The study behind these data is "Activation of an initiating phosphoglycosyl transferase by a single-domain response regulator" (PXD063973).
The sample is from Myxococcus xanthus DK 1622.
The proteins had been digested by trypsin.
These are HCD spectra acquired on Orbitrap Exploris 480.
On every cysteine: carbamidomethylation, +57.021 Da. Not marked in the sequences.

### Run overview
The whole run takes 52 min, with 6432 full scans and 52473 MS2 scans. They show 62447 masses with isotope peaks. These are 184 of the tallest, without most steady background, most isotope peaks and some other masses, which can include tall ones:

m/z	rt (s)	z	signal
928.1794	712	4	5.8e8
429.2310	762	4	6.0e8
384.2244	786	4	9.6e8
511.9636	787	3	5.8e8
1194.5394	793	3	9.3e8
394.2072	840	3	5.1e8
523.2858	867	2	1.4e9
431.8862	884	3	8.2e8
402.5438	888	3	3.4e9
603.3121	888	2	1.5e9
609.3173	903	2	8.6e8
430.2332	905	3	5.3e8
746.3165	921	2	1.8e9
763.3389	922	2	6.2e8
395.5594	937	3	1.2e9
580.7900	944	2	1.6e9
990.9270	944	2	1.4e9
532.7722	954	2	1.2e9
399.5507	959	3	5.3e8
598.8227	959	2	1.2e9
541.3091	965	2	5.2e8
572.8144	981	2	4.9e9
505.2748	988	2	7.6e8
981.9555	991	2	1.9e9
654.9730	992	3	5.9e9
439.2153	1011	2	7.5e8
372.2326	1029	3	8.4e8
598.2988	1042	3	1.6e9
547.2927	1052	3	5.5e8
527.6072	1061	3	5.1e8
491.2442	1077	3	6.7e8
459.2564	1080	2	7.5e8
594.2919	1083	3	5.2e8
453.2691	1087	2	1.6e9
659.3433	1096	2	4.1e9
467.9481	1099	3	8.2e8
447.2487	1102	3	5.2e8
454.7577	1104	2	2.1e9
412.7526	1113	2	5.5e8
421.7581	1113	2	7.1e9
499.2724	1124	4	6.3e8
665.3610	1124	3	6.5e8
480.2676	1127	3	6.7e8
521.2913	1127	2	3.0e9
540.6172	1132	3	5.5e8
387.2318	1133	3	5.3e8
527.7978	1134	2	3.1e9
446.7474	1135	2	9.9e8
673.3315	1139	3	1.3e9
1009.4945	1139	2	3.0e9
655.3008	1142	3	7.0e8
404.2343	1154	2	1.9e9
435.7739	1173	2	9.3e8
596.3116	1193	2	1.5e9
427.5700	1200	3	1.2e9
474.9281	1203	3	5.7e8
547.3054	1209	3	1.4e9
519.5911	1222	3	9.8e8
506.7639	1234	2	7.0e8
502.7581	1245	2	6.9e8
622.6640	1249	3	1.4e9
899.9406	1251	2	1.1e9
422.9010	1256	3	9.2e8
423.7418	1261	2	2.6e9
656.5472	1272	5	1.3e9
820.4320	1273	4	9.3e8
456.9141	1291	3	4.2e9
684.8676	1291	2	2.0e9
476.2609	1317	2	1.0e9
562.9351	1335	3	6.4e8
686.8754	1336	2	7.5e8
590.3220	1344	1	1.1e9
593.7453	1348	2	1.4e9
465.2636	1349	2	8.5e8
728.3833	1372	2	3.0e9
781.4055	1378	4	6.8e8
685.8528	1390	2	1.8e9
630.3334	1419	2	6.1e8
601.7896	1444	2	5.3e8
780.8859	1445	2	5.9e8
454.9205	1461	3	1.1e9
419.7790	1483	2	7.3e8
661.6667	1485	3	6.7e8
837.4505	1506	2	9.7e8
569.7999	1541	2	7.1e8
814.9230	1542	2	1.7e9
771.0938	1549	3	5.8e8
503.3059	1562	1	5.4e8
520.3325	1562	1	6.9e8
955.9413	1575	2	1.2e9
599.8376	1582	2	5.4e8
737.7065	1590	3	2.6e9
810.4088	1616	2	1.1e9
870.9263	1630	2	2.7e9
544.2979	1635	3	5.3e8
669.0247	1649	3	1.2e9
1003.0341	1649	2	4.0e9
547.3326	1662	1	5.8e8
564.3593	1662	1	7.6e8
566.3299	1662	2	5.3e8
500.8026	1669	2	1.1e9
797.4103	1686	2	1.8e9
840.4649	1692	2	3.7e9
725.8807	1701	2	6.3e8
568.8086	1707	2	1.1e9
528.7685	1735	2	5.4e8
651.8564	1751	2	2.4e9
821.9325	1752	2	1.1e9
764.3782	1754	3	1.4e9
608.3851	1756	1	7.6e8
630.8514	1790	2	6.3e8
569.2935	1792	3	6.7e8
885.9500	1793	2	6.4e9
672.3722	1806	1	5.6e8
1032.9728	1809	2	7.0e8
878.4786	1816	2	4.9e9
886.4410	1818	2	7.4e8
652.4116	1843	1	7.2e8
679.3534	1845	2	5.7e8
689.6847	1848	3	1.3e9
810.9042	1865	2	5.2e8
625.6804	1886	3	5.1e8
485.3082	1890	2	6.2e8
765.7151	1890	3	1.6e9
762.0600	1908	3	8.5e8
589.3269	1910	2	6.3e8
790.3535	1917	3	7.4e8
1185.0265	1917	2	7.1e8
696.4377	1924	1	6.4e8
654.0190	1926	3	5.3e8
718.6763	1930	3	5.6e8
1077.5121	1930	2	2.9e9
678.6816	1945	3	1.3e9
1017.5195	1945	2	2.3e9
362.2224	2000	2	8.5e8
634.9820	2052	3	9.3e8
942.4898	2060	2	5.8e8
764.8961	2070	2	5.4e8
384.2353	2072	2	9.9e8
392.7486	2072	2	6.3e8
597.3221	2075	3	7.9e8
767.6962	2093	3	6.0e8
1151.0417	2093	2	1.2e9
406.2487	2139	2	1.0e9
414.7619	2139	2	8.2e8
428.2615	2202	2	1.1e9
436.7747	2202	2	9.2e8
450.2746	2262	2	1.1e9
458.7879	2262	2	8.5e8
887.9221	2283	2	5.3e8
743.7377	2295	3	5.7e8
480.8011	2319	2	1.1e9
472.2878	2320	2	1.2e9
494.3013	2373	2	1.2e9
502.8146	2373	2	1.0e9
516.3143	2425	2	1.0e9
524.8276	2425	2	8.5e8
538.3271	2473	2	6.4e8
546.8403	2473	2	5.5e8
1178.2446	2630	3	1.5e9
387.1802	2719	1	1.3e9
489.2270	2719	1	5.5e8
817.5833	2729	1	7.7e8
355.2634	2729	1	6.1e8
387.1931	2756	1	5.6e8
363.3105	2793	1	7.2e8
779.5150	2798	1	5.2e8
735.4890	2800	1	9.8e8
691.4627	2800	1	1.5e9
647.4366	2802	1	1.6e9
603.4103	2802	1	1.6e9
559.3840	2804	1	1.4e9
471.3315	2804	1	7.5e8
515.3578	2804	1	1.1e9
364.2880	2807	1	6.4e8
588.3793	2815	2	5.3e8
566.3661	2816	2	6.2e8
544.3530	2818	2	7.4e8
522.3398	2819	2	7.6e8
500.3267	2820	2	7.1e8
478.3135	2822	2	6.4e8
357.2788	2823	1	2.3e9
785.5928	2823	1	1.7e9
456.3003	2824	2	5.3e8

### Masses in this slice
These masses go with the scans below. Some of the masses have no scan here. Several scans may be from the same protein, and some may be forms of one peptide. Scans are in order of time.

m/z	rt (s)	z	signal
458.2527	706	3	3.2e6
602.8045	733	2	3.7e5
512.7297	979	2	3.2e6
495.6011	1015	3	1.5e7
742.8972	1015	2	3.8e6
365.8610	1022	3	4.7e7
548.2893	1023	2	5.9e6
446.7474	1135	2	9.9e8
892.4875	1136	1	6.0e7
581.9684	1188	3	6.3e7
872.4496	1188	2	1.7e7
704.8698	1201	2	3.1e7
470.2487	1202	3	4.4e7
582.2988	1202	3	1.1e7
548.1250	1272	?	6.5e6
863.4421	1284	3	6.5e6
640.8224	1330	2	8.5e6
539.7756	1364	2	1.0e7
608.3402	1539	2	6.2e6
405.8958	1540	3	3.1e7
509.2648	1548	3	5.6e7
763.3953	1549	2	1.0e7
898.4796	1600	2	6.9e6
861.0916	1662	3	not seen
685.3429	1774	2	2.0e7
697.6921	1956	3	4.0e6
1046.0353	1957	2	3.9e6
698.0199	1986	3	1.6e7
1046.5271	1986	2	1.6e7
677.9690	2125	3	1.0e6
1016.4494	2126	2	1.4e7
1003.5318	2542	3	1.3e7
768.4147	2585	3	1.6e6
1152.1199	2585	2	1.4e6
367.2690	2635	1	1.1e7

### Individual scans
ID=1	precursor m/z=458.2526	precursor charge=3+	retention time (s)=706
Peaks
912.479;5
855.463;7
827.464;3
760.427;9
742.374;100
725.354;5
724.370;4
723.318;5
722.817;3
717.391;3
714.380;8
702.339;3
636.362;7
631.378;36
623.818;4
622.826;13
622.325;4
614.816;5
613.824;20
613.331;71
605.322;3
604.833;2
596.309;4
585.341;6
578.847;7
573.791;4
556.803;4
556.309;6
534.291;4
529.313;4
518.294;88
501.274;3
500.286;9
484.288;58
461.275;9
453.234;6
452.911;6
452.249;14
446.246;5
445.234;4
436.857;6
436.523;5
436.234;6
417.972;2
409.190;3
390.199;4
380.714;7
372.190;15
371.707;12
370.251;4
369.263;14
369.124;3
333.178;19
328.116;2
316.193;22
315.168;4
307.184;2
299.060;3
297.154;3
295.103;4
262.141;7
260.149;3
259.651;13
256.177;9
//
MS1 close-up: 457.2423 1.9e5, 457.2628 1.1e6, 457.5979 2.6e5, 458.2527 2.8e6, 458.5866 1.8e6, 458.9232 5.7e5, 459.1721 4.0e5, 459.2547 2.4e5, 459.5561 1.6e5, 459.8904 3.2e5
Peptide matches:
1. RVIDEEIGKADK, very strong
Annotation: 742.374 b6 | 518.294 y5 | 613.331 b5 | 484.288 b4 | 631.378 y6 | 316.193 y6^2 | 613.824 b11^2 | 333.178 y3 | 372.190 internal GKAD | 369.263 b3 | 452.249 p-18^3 | 259.651 y5^2 | 371.707 y7-18^2 | 760.427 y7 | 461.275 y4 | 500.286 y5-18 | 256.177 b2 | 714.380 a6 | 855.463 b7 | 262.141 y2 | 380.714 y7^2 | 436.234 y8-18^2 | 556.309 b10^2 | 585.341 a5 | 912.479 b8 | 725.354 b6-17 | 596.309 b5-17 | 724.370 b6-18 | 445.234 y8^2 | 315.168 y3-18 | 827.464 a7 | 307.184 y6-18^2

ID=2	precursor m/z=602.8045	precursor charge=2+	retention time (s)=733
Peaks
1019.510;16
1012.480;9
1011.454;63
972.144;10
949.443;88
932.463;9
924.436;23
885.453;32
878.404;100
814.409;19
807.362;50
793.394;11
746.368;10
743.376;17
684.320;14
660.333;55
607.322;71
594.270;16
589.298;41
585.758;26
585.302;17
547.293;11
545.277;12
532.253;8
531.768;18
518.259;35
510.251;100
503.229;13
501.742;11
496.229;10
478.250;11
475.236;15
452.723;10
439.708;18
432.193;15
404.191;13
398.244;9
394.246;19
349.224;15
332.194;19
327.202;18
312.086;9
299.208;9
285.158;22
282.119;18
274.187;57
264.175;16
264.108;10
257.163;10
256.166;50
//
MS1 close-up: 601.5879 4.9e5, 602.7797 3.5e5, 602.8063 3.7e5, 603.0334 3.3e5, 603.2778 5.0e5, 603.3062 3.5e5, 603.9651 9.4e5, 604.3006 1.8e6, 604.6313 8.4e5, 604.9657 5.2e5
Peptide matches:
1. AAIAAM(+15.99)AAGEQGK, very strong
Annotation: 878.404 y9 | 949.443 y10 | 660.333 y7 | 807.362 y8 | 256.166 b3 | 589.298 y6 | 518.259 y5 | 332.194 y3 | 814.409 y9-64 | 439.708 y9^2 | 327.202 b4 | 531.768 y11^2 | 743.376 y8-64 | 404.191 y8^2 | 545.277 b6 | 299.208 a4 | 398.244 b5

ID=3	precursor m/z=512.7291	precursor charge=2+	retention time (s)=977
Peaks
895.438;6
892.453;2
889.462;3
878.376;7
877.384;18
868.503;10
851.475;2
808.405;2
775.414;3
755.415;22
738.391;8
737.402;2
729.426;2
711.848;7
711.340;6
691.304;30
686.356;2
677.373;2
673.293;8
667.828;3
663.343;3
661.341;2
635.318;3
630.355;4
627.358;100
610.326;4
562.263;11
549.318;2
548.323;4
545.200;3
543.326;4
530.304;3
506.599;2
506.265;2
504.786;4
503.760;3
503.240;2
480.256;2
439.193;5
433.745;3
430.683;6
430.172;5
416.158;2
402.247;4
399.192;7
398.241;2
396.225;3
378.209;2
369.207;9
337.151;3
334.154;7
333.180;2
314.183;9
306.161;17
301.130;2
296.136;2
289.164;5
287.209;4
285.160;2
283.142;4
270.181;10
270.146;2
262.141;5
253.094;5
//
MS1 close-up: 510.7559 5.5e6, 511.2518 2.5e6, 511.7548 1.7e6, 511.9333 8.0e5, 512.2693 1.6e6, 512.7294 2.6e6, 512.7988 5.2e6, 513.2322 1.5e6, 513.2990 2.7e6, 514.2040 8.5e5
Peptide matches:
1. FWEYHDK, very strong
Annotation: 691.304 y5 | 877.384 y6 | 306.161 a2 | 562.263 y4 | 673.293 y5-18 | 399.192 y3 | 334.154 b2 | 430.683 y6-17^2 | 439.193 y6^2 | 262.141 y2 | 430.172 internal EYH | 337.151 y5-18^2 | 545.200 internal EYHD | 416.158 internal YHD
Looks chimeric with: GVIQPQINR [z=2] - 270.181 b3 | 289.164 y2 | 398.241 b4 | 402.247 y3 | 530.304 y4 | 627.358 y5 | 755.415 y6 | 868.503 y7

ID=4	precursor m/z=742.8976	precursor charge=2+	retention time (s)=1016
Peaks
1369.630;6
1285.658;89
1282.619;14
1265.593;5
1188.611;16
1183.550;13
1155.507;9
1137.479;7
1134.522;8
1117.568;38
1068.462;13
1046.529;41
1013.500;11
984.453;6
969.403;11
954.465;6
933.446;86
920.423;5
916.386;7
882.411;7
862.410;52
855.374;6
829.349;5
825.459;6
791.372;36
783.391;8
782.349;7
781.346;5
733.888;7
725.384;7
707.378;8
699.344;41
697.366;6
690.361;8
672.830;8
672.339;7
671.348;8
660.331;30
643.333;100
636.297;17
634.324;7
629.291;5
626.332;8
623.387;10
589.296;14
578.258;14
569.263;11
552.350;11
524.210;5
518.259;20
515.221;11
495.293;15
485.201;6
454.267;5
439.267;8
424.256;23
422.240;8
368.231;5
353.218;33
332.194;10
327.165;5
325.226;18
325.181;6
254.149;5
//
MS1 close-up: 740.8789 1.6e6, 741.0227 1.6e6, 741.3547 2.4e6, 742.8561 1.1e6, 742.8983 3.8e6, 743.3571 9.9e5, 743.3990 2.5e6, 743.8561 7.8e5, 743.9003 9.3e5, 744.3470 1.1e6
Compared with scan 2, the neutral mass is about 280.19 Da heavier. The peaks in common include that scan's y3, y5, y6 and y7. Shifted by that mass: that scan's b6 to 825.459 (b9 here).
Peptide matches:
1. AKPAAIAAMAAGEQGK, very strong
Annotation: 643.333 y14^2 | 1285.658 y14 | 933.446 y10 | 862.410 y9 | 1046.529 y11 | 1117.568 y12 | 791.372 y8 | 353.218 internal PAAI | 660.331 y7 | 424.256 internal PAAIA | 518.259 y5 | 1188.611 y13 | 495.293 internal PAAIAA | 589.296 y6 | 552.350 b6 | 332.194 y3 | 623.387 b7 | 707.378 y15^2 | 439.267 b5 | 422.240 b5-17 | 733.888 p-18^2 | 634.324 y14-18^2 | 825.459 b9 | 368.231 b4

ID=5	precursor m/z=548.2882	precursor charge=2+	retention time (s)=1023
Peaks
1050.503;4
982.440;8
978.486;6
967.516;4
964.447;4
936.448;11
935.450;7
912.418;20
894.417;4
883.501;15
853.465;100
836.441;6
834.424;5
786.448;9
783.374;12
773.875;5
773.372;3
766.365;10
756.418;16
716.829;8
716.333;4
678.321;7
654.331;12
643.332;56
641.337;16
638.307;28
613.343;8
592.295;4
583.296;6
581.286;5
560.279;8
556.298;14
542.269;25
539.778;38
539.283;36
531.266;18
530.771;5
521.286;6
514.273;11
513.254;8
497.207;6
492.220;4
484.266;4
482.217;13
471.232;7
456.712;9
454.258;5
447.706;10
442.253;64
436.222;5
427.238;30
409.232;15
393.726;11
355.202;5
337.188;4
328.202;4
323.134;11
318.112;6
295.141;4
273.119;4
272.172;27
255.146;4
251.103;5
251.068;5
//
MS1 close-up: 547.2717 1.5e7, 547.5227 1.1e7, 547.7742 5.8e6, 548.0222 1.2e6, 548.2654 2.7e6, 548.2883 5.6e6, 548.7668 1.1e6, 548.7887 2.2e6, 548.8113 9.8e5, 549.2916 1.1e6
Peptide matches:
1. QNPLSFHPR, very strong
Annotation: 853.465 y7 | 643.332 y5 | 539.778 p-17^2 | 539.283 p-18^2 | 427.238 y7^2 | 272.172 y2 | 756.418 y6 | 409.232 y3 | 556.298 y4 | 323.134 b3-17 | 836.441 y7-17 | 436.222 b4-17 | 484.266 y8^2 | 967.516 y8 | 255.146 y2-17
Looks chimeric with: LESQGVFCR [z=2] - 482.217 y3 | 581.286 y4 | 638.307 y5 | 766.365 y6 | 982.440 y8

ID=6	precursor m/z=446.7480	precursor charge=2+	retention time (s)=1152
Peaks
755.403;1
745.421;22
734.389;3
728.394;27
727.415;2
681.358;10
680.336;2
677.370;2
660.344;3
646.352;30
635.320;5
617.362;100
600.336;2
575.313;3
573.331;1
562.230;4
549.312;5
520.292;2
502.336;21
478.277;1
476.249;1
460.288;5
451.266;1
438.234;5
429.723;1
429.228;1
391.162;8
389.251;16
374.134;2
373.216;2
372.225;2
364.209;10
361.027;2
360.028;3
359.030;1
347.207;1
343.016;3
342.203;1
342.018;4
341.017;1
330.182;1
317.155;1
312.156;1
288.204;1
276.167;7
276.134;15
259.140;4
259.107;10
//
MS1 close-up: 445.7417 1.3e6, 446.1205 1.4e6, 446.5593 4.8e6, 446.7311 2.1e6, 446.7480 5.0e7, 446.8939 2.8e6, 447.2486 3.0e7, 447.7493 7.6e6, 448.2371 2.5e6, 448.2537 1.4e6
Peptide matches:
1. FQDIITR, very strong
Annotation: 617.362 y5 | 728.394 y6-17 | 745.421 y6 | 502.336 y4 | 389.251 y3 | 276.134 b2 | 259.107 b2-17 | 364.209 y6-18^2 | 391.162 b3 | 276.167 y2 | 438.234 p-17^2 | 259.140 y2-17 | 374.134 b3-17 | 372.225 y3-17 | 600.336 y5-17 | 373.216 y6^2 | 727.415 y6-18 | 342.203 internal DII
Looks chimeric with: FVADITAR [z=2] - 347.207 y3 | 460.288 y4 | 575.313 y5 | 646.352 y6

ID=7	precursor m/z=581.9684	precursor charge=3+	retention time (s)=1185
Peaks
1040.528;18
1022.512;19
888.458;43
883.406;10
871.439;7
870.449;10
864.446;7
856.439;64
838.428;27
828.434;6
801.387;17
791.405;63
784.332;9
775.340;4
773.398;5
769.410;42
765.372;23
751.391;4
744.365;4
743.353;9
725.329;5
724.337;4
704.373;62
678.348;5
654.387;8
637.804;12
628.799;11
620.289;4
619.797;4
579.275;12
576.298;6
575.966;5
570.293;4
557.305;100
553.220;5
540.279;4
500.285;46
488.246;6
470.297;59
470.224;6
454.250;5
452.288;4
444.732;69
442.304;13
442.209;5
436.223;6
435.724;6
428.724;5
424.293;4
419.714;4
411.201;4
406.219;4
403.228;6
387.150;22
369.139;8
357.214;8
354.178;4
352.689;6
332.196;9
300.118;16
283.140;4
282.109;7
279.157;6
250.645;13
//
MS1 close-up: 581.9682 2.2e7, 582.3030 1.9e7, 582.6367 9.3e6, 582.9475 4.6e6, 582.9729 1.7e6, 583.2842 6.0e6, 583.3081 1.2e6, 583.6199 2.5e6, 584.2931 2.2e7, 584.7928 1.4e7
Peptide matches:
1. KVEIPSDSPSFGPANAK, very strong
Annotation: 557.305 y6 | 444.732 y9^2 | 856.439 b8 | 791.405 y8 | 704.373 y7 | 470.297 b4 | 500.285 y5 | 888.458 y9 | 769.410 b7 | 838.428 b8-18 | 387.150 internal PSDS | 1022.512 b10-18 | 1040.528 b10 | 300.118 internal PSD | 442.304 a4 | 250.645 y5^2 | 637.804 y13^2 | 628.799 y13-18^2 | 870.449 y9-18 | 332.196 y3 | 654.387 b6 | 357.214 b3 | 282.109 internal PSD-18 | 871.439 y9-17 | 576.298 p-17^3 | 488.246 y10^2 | 352.689 y7^2 | 436.223 y9-17^2 | 435.724 y9-18^2 | 403.228 y4 | 279.157 y6^2 | 428.724 b8^2 | 575.966 p-18^3 | 773.398 y8-18 | 540.279 y6-17 | 283.140 internal PAN | 452.288 b4-18 | 354.178 internal PANA
Looks chimeric with: TGHSWTNVVSVSSTER [z=3] - 579.275 y5 | 765.372 y7 | 784.332 b7 | 864.446 y8 | 883.406 b8

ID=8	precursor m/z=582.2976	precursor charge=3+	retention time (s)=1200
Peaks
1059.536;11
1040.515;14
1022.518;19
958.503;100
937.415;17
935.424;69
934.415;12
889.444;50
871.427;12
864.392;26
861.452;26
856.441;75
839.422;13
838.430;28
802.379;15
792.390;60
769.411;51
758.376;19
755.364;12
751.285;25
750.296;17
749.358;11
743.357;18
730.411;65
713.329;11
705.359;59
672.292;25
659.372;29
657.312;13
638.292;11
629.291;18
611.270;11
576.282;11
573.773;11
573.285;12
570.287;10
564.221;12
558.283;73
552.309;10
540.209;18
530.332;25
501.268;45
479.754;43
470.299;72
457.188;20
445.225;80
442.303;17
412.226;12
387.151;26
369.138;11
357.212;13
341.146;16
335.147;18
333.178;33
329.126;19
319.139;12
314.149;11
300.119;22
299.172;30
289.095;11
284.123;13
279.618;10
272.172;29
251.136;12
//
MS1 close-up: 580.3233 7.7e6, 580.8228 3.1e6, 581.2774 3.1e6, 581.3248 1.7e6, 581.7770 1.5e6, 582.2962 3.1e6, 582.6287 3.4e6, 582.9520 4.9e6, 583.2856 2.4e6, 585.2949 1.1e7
Against scan 7, this peptide measures about 0.99 Da heavier. Recurring here: scan 7's b3, b4, b7 and b8. Moved by the same mass, divided by the ion's charge: that scan's y3 to 333.178, y5 to 501.268, y5^2 to 251.136, y6 to 558.283, y7 to 705.359.
Peptide matches:
1. KVEIPSDSPSFGPAN(+0.98)AK, strong
Annotation: 445.225 y9^2 | 856.441 b8 | 558.283 y6 | 470.299 b4 | 792.390 y8 | 705.359 y7 | 769.411 b7 | 889.444 y9 | 501.268 y5 | 333.178 y3 | 838.430 b8-18 | 387.151 internal PSDS | 300.119 internal PSD | 1022.518 b10-18 | 629.291 y13-18^2 | 442.303 a4 | 341.146 internal GPAN(+0.98) | 357.212 b3 | 839.422 b8-17 | 284.123 internal PAN(+0.98) | 871.427 y9-18 | 755.364 b15-18^2 | 251.136 y5^2 | 638.292 y13^2

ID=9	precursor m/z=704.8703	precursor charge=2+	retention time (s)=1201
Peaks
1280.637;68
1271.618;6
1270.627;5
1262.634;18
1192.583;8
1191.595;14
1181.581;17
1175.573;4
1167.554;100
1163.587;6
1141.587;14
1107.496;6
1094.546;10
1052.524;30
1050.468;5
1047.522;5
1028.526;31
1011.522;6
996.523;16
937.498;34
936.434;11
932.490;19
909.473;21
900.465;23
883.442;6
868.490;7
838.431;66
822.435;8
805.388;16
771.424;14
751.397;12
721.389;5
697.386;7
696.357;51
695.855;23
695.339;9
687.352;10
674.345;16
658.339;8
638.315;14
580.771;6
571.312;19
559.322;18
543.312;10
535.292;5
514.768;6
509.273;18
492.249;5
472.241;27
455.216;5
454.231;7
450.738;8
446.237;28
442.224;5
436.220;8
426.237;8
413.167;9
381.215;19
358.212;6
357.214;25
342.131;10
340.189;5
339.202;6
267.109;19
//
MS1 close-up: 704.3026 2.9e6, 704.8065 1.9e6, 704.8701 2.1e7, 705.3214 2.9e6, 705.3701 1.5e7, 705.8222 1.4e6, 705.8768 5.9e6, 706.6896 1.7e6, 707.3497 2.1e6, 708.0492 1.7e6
Peptide matches:
1. KLDDVSLEQYAK, very strong
Annotation: 1167.554 y10 | 1280.637 y11 | 838.431 y7 | 696.357 p-17^2 | 937.498 y8 | 1028.526 b9 | 1052.524 y9 | 472.241 b4 | 357.214 b3 | 900.465 b8 | 381.215 y3 | 571.312 b5 | 509.273 y4 | 1262.634 b11 | 771.424 b7 | 638.315 y5 | 1191.595 b10 | 751.397 y6 | 543.312 a5 | 658.339 b6 | 450.738 b8^2 | 454.231 b4-18 | 883.442 b8-17 | 339.202 b3-18 | 514.768 b9^2 | 455.216 b4-17 | 492.249 y4-17 | 442.224 b8-17^2 | 340.189 b3-17
Looks chimeric with: DANGNMMDLPSSR [z=2] - 446.237 y4 | 559.322 y5 | 674.345 y6 | 805.388 y7 | 936.434 y8 | 1050.468 y9 | 1107.496 y10

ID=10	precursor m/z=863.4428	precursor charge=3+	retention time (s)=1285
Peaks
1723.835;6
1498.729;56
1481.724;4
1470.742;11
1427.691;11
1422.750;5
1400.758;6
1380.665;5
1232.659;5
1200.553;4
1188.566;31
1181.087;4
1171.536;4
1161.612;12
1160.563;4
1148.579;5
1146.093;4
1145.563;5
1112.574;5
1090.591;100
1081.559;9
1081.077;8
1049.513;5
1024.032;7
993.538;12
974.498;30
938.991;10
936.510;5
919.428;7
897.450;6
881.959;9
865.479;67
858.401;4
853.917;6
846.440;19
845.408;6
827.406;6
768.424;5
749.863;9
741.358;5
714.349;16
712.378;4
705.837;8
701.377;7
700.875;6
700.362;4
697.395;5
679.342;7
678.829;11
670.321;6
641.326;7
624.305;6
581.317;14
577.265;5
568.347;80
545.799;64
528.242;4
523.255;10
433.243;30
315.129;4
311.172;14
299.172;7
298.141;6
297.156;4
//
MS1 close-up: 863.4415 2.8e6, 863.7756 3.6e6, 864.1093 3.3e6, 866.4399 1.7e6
Peptide matches: not identified

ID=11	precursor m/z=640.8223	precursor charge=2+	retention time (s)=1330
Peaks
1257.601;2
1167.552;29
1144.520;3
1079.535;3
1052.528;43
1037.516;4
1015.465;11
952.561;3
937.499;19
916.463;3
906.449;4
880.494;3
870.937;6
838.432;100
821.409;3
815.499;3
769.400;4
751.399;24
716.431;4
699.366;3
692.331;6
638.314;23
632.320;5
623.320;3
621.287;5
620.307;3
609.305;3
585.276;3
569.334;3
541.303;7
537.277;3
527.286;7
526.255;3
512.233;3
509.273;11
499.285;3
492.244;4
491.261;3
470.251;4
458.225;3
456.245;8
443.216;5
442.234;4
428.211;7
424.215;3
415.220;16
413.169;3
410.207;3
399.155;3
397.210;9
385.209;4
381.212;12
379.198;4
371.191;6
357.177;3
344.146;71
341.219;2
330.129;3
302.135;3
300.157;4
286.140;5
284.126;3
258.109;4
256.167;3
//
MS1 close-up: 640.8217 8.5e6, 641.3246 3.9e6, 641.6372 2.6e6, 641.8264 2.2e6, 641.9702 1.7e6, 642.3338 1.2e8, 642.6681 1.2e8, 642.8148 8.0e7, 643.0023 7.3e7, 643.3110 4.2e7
Against scan 9, the neutral mass is about 128.10 Da lighter. Recurring here: that scan's y3, y4, y5, y6, y7, y8, y9 and y10. Shifted by that mass: scan 9's b4 to 344.146 (b3 here), b5 to 443.216 (b4 here).
Peptide matches:
1. LDDVSLEQYAK, very strong
Annotation: 838.432 y7 | 344.146 b3 | 1052.528 y9 | 1167.552 y10 | 751.399 y6 | 638.314 y5 | 937.499 y8 | 415.220 a4 | 381.212 y3 | 509.273 y4 | 371.191 internal LEQ | 621.287 y5-17 | 443.216 b4 | 258.109 internal EQ | 492.244 y4-17 | 458.225 internal SLEQ | 302.135 internal DVS | 821.409 y7-17 | 620.307 y5-18 | 512.233 b5-18 | 491.261 y4-18 | 330.129 internal DDV | 284.126 internal DVS-18

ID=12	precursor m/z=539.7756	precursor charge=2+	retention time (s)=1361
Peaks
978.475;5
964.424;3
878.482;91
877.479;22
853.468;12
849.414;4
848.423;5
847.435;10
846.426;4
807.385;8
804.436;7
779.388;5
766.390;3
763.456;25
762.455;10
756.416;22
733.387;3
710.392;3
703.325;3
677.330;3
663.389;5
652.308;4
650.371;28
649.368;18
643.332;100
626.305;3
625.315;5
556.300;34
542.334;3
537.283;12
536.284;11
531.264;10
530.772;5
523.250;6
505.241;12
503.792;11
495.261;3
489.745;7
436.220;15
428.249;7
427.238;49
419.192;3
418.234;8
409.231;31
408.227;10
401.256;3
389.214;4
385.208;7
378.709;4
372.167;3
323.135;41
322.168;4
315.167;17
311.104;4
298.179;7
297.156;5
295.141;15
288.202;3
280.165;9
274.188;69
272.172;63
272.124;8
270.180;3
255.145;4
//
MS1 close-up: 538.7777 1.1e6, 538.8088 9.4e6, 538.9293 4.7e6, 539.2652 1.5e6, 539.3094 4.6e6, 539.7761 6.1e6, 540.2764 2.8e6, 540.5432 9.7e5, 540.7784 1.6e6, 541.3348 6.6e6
Relative to scan 5, the neutral mass is about 17.03 Da lighter. Shared peaks include that scan's y2, y3, y4, y5, y6, y7 and y7^2.
Peptide matches:
1. (-17.03)-QNPLSFHPR, very strong
Annotation: 643.332 y5 | 272.172 y2 | 427.238 y7^2 | 323.135 b3 | 556.300 y4 | 409.231 y3 | 756.416 y6 | 436.220 b4 | 295.141 a3 | 505.241 b5-18 | 853.468 y7 | 408.227 a4 | 531.264 p-17^2 | 807.385 b7 | 418.234 y7-18^2 | 523.250 b5 | 779.388 a7 | 530.772 p-18^2 | 625.315 y5-18 | 322.168 y5^2 | 255.145 y2-17 | 652.308 b6-18 | 378.709 y6^2 | 626.305 y5-17 | 419.192 b4-17 | 372.167 internal SFH
Looks chimeric with: AKDILFDVR [z=2] - 274.188 y2 | 315.167 b3 | 389.214 y3 | 428.249 b4 | 536.284 y4 | 649.368 y5 | 762.455 y6 | 877.479 y7

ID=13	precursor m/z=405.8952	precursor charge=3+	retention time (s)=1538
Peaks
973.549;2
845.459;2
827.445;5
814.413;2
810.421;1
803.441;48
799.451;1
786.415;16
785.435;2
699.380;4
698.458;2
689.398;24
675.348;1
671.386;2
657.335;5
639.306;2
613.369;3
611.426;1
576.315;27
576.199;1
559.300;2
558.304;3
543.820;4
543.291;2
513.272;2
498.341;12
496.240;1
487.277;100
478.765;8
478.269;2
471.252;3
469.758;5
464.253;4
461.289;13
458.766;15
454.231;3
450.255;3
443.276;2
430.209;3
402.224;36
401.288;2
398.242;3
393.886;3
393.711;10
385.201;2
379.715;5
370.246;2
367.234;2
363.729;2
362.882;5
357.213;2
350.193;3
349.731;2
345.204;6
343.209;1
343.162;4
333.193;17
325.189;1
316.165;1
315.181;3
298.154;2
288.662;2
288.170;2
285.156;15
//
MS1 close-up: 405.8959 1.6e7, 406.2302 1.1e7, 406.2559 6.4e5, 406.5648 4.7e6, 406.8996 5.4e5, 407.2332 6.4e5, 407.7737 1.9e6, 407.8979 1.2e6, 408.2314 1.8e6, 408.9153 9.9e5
Peptide matches:
1. ELGLNLDKWK, very strong
Annotation: 487.277 y8^2 | 803.441 y6 | 402.224 y6^2 | 576.315 y4 | 689.398 y5 | 333.193 y2 | 786.415 y6-17 | 458.766 y7^2 | 285.156 internal GLN | 461.289 y3 | 393.711 y6-17^2 | 478.765 y8-17^2 | 345.204 y5^2 | 362.882 y9^3 | 543.820 y9^2 | 343.162 internal NLD | 558.304 y4-18 | 450.255 y7-17^2 | 430.209 internal DKW | 315.181 y2-18 | 398.242 internal LGLN | 543.291 internal LDKW | 357.213 internal LDK | 478.269 y8-18^2 | 288.662 y4^2 | 443.276 y3-18 | 785.435 y6-18 | 671.386 y5-18 | 973.549 y8 | 316.165 y2-17 | 325.189 y8^3

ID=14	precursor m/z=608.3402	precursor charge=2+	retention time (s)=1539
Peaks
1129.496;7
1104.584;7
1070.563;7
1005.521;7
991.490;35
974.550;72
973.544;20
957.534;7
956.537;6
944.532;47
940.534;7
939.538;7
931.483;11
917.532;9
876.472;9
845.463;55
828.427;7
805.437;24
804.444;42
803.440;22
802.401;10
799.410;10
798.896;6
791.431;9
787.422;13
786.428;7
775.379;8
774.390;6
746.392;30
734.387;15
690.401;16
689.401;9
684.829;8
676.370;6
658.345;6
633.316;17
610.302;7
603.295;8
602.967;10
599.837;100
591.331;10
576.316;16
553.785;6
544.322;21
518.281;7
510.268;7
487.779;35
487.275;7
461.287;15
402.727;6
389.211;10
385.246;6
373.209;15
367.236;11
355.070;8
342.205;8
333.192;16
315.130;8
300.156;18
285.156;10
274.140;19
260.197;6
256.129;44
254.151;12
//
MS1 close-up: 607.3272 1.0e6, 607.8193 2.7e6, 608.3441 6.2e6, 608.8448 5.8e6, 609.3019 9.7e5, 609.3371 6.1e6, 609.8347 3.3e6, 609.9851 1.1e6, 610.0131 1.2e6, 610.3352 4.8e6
The same neutral mass as scan 13, in a different charge state and at about the same time. Recurring here: that scan's y2, y3, y4, y5, y6, y8 and y8^2.
Peptide matches:
1. ELGLNLDKWK, very strong
Annotation: 803.440 y6 | 973.544 y8 | 300.156 b3 | 333.192 y2 | 576.316 y4 | 461.287 y3 | 285.156 internal GLN | 689.401 y5 | 487.275 y8^2

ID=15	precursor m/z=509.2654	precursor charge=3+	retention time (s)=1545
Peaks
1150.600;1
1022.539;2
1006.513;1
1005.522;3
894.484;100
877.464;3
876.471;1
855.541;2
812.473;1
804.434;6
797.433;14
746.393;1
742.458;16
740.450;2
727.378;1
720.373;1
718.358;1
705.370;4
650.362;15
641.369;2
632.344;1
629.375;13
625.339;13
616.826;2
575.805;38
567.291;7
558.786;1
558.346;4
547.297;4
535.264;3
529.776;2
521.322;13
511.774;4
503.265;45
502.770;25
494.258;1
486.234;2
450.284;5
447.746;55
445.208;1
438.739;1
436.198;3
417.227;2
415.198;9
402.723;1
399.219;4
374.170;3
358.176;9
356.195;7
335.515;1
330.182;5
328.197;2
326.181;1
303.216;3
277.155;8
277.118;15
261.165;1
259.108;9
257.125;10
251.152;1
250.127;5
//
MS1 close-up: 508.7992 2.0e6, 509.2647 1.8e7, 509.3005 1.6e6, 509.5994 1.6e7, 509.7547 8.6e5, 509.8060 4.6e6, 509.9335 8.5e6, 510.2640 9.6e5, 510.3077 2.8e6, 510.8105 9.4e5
Peptide matches:
1. EFVGAQPFEAFKR, very strong
Annotation: 894.484 y7 | 447.746 y7^2 | 503.265 p-18^3 | 575.805 y10^2 | 502.770 y8-18^2 | 277.118 b2 | 650.362 y5 | 797.433 y6 | 625.339 y11^2 | 521.322 y4 | 257.125 internal GAQ | 415.198 b4-18 | 358.176 b3-18 | 259.108 b2-18 | 567.291 y10-17^2 | 356.195 internal VGAQ | 450.284 y3 | 547.297 y9^2 | 399.219 y6^2 | 511.774 y8^2 | 374.170 internal PFE | 1005.522 y8-17 | 877.464 y7-17 | 303.216 y2 | 486.234 b5-18 | 417.227 y11^3 | 616.826 y11-17^2 | 1022.539 y8 | 876.471 y7-18 | 438.739 y7-18^2 | 445.208 internal PFEA | 1150.600 y10 | 261.165 y4^2 | 720.373 internal PFEAFK
Looks chimeric with: YLIAGNVLR [z=2] - 277.155 b2 | 629.375 y6 | 632.344 b6 | 742.458 y7 | 855.541 y8

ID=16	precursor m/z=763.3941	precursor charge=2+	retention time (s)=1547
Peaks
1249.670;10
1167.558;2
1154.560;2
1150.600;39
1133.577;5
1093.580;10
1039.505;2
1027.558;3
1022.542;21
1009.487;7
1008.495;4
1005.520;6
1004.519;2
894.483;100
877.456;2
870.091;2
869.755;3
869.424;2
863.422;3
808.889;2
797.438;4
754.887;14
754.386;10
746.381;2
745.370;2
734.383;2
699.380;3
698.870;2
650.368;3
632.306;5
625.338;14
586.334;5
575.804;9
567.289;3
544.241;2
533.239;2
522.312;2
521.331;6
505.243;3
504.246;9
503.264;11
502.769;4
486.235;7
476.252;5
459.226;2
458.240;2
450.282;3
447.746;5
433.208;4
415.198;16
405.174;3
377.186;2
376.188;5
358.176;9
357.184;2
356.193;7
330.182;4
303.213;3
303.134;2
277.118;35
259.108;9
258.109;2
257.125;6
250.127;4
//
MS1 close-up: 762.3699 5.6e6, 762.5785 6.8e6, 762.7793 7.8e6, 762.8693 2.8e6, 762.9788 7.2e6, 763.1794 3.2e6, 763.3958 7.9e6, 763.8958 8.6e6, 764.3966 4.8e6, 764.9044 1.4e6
Same neutral mass as scan 15, at another charge and at about the same time. Shared peaks include scan 15's y5, y6, y7, y7^2, y8, y10, y10^2 and y11^2.
Peptide matches:
1. EFVGAQPFEAFKR, very strong
Annotation: 894.483 y7 | 1150.600 y10 | 277.118 b2 | 1022.542 y8 | 415.198 b4-18 | 754.887 p-17^2 | 625.338 y11^2 | 503.264 y8-17^2 | 754.386 p-18^2 | 1093.580 y9 | 1249.670 y11 | 575.804 y10^2 | 358.176 b3-18 | 259.108 b2-18 | 504.246 b5 | 486.235 b5-18 | 356.193 internal VGAQ | 1005.520 y8-17 | 257.125 internal GAQ | 632.306 b6 | 447.746 y7^2 | 476.252 a5 | 376.188 b3 | 1133.577 y10-17 | 502.769 y8-18^2 | 433.208 b4 | 797.438 y6 | 650.368 y5 | 303.213 y2 | 567.289 y10-17^2 | 450.282 y3 | 877.456 y7-17 | 698.870 y12^2

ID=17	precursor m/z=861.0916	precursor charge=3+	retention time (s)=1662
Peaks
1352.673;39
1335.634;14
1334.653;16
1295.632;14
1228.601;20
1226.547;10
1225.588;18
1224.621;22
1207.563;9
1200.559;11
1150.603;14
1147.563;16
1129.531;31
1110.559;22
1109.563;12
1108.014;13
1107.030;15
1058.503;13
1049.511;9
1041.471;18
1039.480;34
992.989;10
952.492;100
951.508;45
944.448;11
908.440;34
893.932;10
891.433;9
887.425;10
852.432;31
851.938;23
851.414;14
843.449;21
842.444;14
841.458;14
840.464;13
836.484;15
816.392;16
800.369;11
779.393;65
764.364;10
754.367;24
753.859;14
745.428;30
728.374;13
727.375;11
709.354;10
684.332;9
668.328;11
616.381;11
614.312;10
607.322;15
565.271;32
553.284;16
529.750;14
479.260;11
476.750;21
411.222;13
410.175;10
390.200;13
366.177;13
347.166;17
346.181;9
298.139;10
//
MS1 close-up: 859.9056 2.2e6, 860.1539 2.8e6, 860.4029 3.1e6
Peptide matches:
1. AKVEADMAAGNAVGANGTPTFFIN(+0.98)GR with an M+1 precursor, strong
Annotation: 952.492 y8 | 1352.673 y13 | 565.271 b12^2 | 1129.531 b12 | 1110.559 y10 | 1224.621 y11 | 476.750 y8^2 | 1228.601 b13 | 1041.471 y21^2 | 347.166 y3 | 1334.653 y13-18 | 816.392 b8 | 607.322 y5 | 529.750 b11^2 | 1335.634 y13-17 | 1295.632 y12 | 411.222 b4-17 | 1058.503 b11 | 668.328 y13-17^2 | 944.448 b10 | 614.312 b6 | 887.425 b9 | 764.364 b17^2 | 1207.563 y11-17

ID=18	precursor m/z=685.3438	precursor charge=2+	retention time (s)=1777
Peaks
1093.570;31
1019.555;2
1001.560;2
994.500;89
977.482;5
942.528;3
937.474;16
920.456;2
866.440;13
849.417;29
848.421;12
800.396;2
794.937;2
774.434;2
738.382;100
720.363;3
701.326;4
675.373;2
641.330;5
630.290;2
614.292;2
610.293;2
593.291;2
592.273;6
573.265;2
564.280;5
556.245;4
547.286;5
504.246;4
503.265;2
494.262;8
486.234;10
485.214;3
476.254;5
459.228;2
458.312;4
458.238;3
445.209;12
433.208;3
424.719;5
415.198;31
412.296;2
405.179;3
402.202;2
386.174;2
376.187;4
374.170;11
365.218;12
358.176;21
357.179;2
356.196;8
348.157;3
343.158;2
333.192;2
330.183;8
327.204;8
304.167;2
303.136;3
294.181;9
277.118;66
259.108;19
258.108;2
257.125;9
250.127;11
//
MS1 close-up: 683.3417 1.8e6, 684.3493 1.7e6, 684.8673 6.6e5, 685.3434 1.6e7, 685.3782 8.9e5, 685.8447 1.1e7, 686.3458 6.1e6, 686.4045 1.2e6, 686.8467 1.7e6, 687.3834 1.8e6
Compared with scan 16, this peptide measures about 156.10 Da lighter. Recurring here: scan 16's b2, b3, b4 and b5. Shifted by that mass: that scan's y3 to 294.181 (y2 here), y5 to 494.262 (y4 here), y6 to 641.330 (y5 here), y7 to 738.382 (y6 here), y8 to 866.440 (y7 here).
Peptide matches:
1. EFVGAQPFEAFK, very strong
Annotation: 738.382 y6 | 994.500 y9 | 277.118 b2 | 415.198 b4-18 | 1093.570 y10 | 849.417 y7-17 | 358.176 b3-18 | 259.108 b2-18 | 937.474 y8 | 866.440 y7 | 445.209 internal PFEA | 365.218 y3 | 374.170 internal PFE | 486.234 b5-18 | 294.181 y2 | 257.125 internal GAQ | 494.262 y4 | 592.273 internal PFEAF | 977.482 y9-17 | 547.286 y10^2 | 641.330 y5 | 476.254 y4-18 | 424.719 y7-18^2 | 504.246 b5 | 376.187 b3 | 433.208 b4 | 348.157 internal FEA | 304.167 internal FVG | 920.456 y8-17 | 614.292 b6-18

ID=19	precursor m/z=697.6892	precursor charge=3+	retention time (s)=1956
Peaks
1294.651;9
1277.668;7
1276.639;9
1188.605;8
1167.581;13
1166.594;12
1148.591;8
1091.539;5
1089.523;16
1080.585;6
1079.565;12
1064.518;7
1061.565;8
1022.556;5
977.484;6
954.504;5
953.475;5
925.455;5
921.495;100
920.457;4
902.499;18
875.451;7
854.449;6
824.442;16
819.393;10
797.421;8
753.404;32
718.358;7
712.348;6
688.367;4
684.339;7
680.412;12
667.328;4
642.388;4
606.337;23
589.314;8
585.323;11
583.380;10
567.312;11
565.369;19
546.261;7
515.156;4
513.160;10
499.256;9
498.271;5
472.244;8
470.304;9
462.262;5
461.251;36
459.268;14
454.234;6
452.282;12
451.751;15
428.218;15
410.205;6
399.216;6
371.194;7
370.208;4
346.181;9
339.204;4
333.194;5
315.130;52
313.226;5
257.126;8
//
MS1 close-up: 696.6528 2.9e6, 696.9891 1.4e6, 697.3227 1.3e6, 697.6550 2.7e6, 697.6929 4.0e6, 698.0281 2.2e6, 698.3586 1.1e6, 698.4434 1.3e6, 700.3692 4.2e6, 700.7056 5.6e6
Peptide matches:
1. DQALAGQLGASGTPAFFINGR, very strong
Annotation: 921.495 y8 | 315.130 b3 | 461.251 y8^2 | 753.404 y6 | 606.337 y5 | 824.442 y7 | 428.218 b4 | 459.268 y4 | 1166.594 y11 | 1079.565 y10 | 1276.639 y13-18 | 1294.651 y13 | 346.181 y3 | 499.256 b5 | 257.126 internal AGQ | 1148.591 y11-18 | 589.314 y5-17 | 1061.565 y10-18 | 797.421 b8 | 684.339 b7 | 410.205 b4-18 | 854.449 b9 | 1022.556 y9 | 370.208 internal LAGQ

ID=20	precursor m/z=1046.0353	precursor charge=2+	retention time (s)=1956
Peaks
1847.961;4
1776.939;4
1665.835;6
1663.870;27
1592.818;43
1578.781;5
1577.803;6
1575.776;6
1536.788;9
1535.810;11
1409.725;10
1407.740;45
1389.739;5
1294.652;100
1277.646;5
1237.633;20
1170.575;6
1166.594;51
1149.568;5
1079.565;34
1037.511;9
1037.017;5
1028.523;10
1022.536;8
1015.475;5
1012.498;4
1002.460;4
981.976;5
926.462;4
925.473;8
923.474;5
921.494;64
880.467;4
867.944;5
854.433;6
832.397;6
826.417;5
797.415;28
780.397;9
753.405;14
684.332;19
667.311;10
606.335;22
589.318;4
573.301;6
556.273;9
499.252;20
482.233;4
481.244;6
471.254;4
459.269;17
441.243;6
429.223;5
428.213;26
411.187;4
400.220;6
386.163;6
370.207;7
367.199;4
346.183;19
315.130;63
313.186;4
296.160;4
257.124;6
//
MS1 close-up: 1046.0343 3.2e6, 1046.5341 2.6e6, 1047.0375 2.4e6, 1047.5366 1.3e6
The same neutral mass as scan 19, in a different charge state and at about the same time. Recurring here: scan 19's y4, y5, y6, y8, y9, y10, y11 and y13.
Peptide matches:
1. DQALAGQLGASGTPAFFINGR, very strong
Annotation: 1294.652 y13 | 921.494 y8 | 315.130 b3 | 1166.594 y11 | 1407.740 y14 | 1592.818 y16 | 1079.565 y10 | 797.415 b8 | 428.213 b4 | 606.335 y5 | 1237.633 y12 | 499.252 b5 | 346.183 y3 | 684.332 b7 | 459.269 y4 | 753.405 y6 | 1535.810 y15 | 667.311 b7-17 | 556.273 b6 | 925.473 b10 | 1022.536 y9 | 370.207 internal LAGQ | 481.244 b5-18 | 854.433 b9 | 257.124 internal AGQ | 1170.575 b13 | 400.220 a4 | 1389.739 y14-18 | 1149.568 y11-17 | 1776.939 y18 | 411.187 b4-17 | 313.186 internal QAL | 1847.961 y19 | 1012.498 b11 | 471.254 a5 | 880.467 y18-17^2

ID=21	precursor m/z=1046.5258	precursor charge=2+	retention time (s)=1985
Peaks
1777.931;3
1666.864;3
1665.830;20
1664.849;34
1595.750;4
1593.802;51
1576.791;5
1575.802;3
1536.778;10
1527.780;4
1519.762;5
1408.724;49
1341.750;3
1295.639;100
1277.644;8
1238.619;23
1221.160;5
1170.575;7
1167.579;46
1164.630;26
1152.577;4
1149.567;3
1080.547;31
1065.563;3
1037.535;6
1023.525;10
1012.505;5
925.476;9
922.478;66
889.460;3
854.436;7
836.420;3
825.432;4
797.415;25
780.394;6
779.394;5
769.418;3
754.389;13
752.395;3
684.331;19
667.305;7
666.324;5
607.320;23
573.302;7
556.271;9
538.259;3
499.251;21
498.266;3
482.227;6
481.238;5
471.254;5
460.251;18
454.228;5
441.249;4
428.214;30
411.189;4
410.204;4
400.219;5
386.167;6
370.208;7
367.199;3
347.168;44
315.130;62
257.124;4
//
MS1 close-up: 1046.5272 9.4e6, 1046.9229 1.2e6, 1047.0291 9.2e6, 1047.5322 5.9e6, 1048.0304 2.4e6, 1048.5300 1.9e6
Relative to scan 20, this peptide measures about 0.98 Da heavier. Recurring here: scan 20's b5, b6, b7, b8, b9, b10, b11 and b13. Moved by the same mass: that scan's y3 to 347.168, y4 to 460.251, y5 to 607.320, y6 to 754.389, y8 to 922.478.
Peptide matches:
1. DQALAGQLGASGTPAFFIN(+0.98)GR, strong
Annotation: 1295.639 y13 | 922.478 y8 | 315.130 b3 | 1593.802 y16 | 1408.724 y14 | 1167.579 y11 | 347.168 y3 | 1664.849 y17 | 1080.547 y10 | 428.214 b4 | 797.415 b8 | 1238.619 y12 | 607.320 y5 | 499.251 b5 | 684.331 b7 | 460.251 y4 | 754.389 y6 | 1023.525 y9 | 1536.778 y15 | 925.476 b10 | 556.271 b6 | 667.305 b7-17 | 370.208 internal LAGQ | 1170.575 b13 | 854.436 b9 | 482.227 b5-17 | 780.394 b8-17 | 400.219 a4 | 481.238 b5-18 | 471.254 a5 | 666.324 b7-18 | 1519.762 y15-17 | 1012.505 b11 | 257.124 internal AGQ | 410.204 b4-18 | 825.432 y7 | 411.189 b4-17 | 1777.931 y18 | 1575.802 y16-18 | 538.259 b6-18 | 836.420 b9-18 | 1149.567 y11-18 | 769.418 a8 | 889.460 y18^2

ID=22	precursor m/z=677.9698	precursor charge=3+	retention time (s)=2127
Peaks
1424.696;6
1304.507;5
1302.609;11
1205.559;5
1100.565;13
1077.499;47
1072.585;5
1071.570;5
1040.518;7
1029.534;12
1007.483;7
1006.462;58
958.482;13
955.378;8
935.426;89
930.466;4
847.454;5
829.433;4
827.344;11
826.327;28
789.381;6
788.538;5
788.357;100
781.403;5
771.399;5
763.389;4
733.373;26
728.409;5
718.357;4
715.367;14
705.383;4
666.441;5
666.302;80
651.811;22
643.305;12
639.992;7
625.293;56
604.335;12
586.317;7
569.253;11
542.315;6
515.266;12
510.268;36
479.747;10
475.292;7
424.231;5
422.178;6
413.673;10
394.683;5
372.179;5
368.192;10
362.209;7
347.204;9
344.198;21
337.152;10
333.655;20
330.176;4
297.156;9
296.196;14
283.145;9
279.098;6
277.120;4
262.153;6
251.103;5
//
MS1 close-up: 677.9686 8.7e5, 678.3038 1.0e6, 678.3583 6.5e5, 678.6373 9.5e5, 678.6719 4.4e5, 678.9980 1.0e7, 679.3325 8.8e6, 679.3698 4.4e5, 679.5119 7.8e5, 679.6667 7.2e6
Peptide matches:
1. VTIVEWSDFECPFCSR, very strong
Annotation: 666.302 y5 | 826.327 y6 | 333.655 y5^2 | 296.196 b3-18 | 569.253 y4 | 413.673 y6^2 | 955.378 y7 | 422.178 y3 | 262.153 y2 | 542.315 b5 | 728.409 b6 | 1304.507 y10 | 930.466 b8

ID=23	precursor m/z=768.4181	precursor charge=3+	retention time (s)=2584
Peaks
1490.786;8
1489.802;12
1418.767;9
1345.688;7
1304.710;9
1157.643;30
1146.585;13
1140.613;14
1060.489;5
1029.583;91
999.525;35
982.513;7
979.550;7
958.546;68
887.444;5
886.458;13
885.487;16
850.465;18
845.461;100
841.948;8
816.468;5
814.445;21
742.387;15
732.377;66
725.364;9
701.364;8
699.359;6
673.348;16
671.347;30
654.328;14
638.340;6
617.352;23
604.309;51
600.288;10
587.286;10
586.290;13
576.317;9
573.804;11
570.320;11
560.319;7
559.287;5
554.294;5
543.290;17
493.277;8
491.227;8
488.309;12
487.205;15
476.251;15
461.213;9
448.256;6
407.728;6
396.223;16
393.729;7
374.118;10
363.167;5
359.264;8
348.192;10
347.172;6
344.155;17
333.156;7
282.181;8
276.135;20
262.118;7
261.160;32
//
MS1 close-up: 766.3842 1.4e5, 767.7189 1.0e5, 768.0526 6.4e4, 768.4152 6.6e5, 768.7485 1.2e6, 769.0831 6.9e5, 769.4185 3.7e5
Peptide matches:
1. FLSGAQPIANFQALIDEELVK, strong
Annotation: 845.461 y7 | 1029.583 y9 | 958.546 y8 | 732.377 y6 | 604.309 b6 | 999.525 b10 | 261.160 b2 | 671.347 internal PIANFQ | 1157.643 y10 | 617.352 y5 | 814.445 b8 | 276.135 internal FQ | 850.465 y15^2 | 543.290 internal PIANF | 344.155 internal SGAQ | 885.487 b9 | 396.223 internal PIAN | 487.205 internal IDEE | 476.251 b5 | 1140.613 y10-17 | 1146.585 b11 | 1489.802 y13 | 488.309 y4 | 570.320 y10-18^2 | 587.286 b6-17 | 348.192 b3 | 374.118 internal DEE | 576.317 a6 | 461.213 internal ANFQ | 1304.710 y11 | 359.264 y3 | 841.948 y15-17^2 | 701.364 b7 | 282.181 internal PIA | 1345.688 b13 | 262.118 internal NF | 333.156 internal ANF | 448.256 a5 | 347.172 internal FQA

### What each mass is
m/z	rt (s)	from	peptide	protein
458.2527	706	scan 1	RVIDEEIGKADK	DSBA-like thioredoxin domain protein (Q1D7G6)
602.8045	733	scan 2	AAIAAM(+15.99)AAGEQGK	DSBA-like thioredoxin domain protein (Q1D7G6)
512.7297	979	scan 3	FWEYHDK	DSBA-like thioredoxin domain protein (Q1D7G6)
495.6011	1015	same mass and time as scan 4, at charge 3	AKPAAIAAMAAGEQGK	DSBA-like thioredoxin domain protein (Q1D7G6)
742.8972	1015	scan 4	AKPAAIAAMAAGEQGK	DSBA-like thioredoxin domain protein (Q1D7G6)
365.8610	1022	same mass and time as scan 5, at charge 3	QNPLSFHPR	DSBA-like thioredoxin domain protein (Q1D7G6)
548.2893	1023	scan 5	QNPLSFHPR	DSBA-like thioredoxin domain protein (Q1D7G6)
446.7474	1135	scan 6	FQDIITR	DSBA-like thioredoxin domain protein (Q1D7G6)
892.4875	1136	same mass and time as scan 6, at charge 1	FQDIITR	DSBA-like thioredoxin domain protein (Q1D7G6)
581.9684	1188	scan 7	KVEIPSDSPSFGPANAK	DSBA-like thioredoxin domain protein (Q1D7G6)
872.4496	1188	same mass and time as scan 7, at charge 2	KVEIPSDSPSFGPANAK	DSBA-like thioredoxin domain protein (Q1D7G6)
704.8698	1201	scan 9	KLDDVSLEQYAK	DSBA-like thioredoxin domain protein (Q1D7G6)
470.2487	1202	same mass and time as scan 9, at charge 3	KLDDVSLEQYAK	DSBA-like thioredoxin domain protein (Q1D7G6)
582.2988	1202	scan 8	KVEIPSDSPSFGPAN(+0.98)AK	DSBA-like thioredoxin domain protein (Q1D7G6)
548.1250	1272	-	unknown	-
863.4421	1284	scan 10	unknown	-
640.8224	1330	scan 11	LDDVSLEQYAK	DSBA-like thioredoxin domain protein (Q1D7G6)
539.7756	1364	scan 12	(-17.03)-QNPLSFHPR	DSBA-like thioredoxin domain protein (Q1D7G6)
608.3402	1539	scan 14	ELGLNLDKWK	DSBA-like thioredoxin domain protein (Q1D7G6)
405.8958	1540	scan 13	ELGLNLDKWK	DSBA-like thioredoxin domain protein (Q1D7G6)
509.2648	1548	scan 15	EFVGAQPFEAFKR	DSBA-like thioredoxin domain protein (Q1D7G6)
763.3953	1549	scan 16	EFVGAQPFEAFKR	DSBA-like thioredoxin domain protein (Q1D7G6)
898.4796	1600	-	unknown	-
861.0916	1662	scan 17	AKVEADMAAGNAVGANGTPTFFIN(+0.98)GR with an M+1 precursor	DSBA-like thioredoxin domain protein (Q1D7G6)
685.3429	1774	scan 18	EFVGAQPFEAFK	DSBA-like thioredoxin domain protein (Q1D7G6)
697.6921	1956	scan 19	DQALAGQLGASGTPAFFINGR	DSBA-like thioredoxin domain protein (Q1D7G6)
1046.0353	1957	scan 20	DQALAGQLGASGTPAFFINGR	DSBA-like thioredoxin domain protein (Q1D7G6)
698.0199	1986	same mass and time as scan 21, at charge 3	DQALAGQLGASGTPAFFIN(+0.98)GR	DSBA-like thioredoxin domain protein (Q1D7G6)
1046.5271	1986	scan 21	DQALAGQLGASGTPAFFIN(+0.98)GR	DSBA-like thioredoxin domain protein (Q1D7G6)
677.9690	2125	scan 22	VTIVEWSDFECPFCSR	DSBA-like thioredoxin domain protein (Q1D7G6)
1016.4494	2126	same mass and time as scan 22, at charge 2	VTIVEWSDFECPFCSR	DSBA-like thioredoxin domain protein (Q1D7G6)
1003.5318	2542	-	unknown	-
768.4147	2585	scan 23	FLSGAQPIANFQALIDEELVK	DSBA-like thioredoxin domain protein (Q1D7G6)
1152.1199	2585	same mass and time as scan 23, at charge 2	FLSGAQPIANFQALIDEELVK	DSBA-like thioredoxin domain protein (Q1D7G6)
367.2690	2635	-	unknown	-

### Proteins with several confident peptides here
- Scans 1, 2, 3, 4, 5, 6, 7, 8, 9, 11, 12, 13, 14, 15, 16, 17, 18, 19, 20, 21, 22 and 23: 16 peptides of DSBA-like thioredoxin domain protein (MXAN_3206, Q1D7G6). These scans cover residues 5-29, 43-64, 72-120, 161-193, 240-246 and 284-333 of its 551 residues.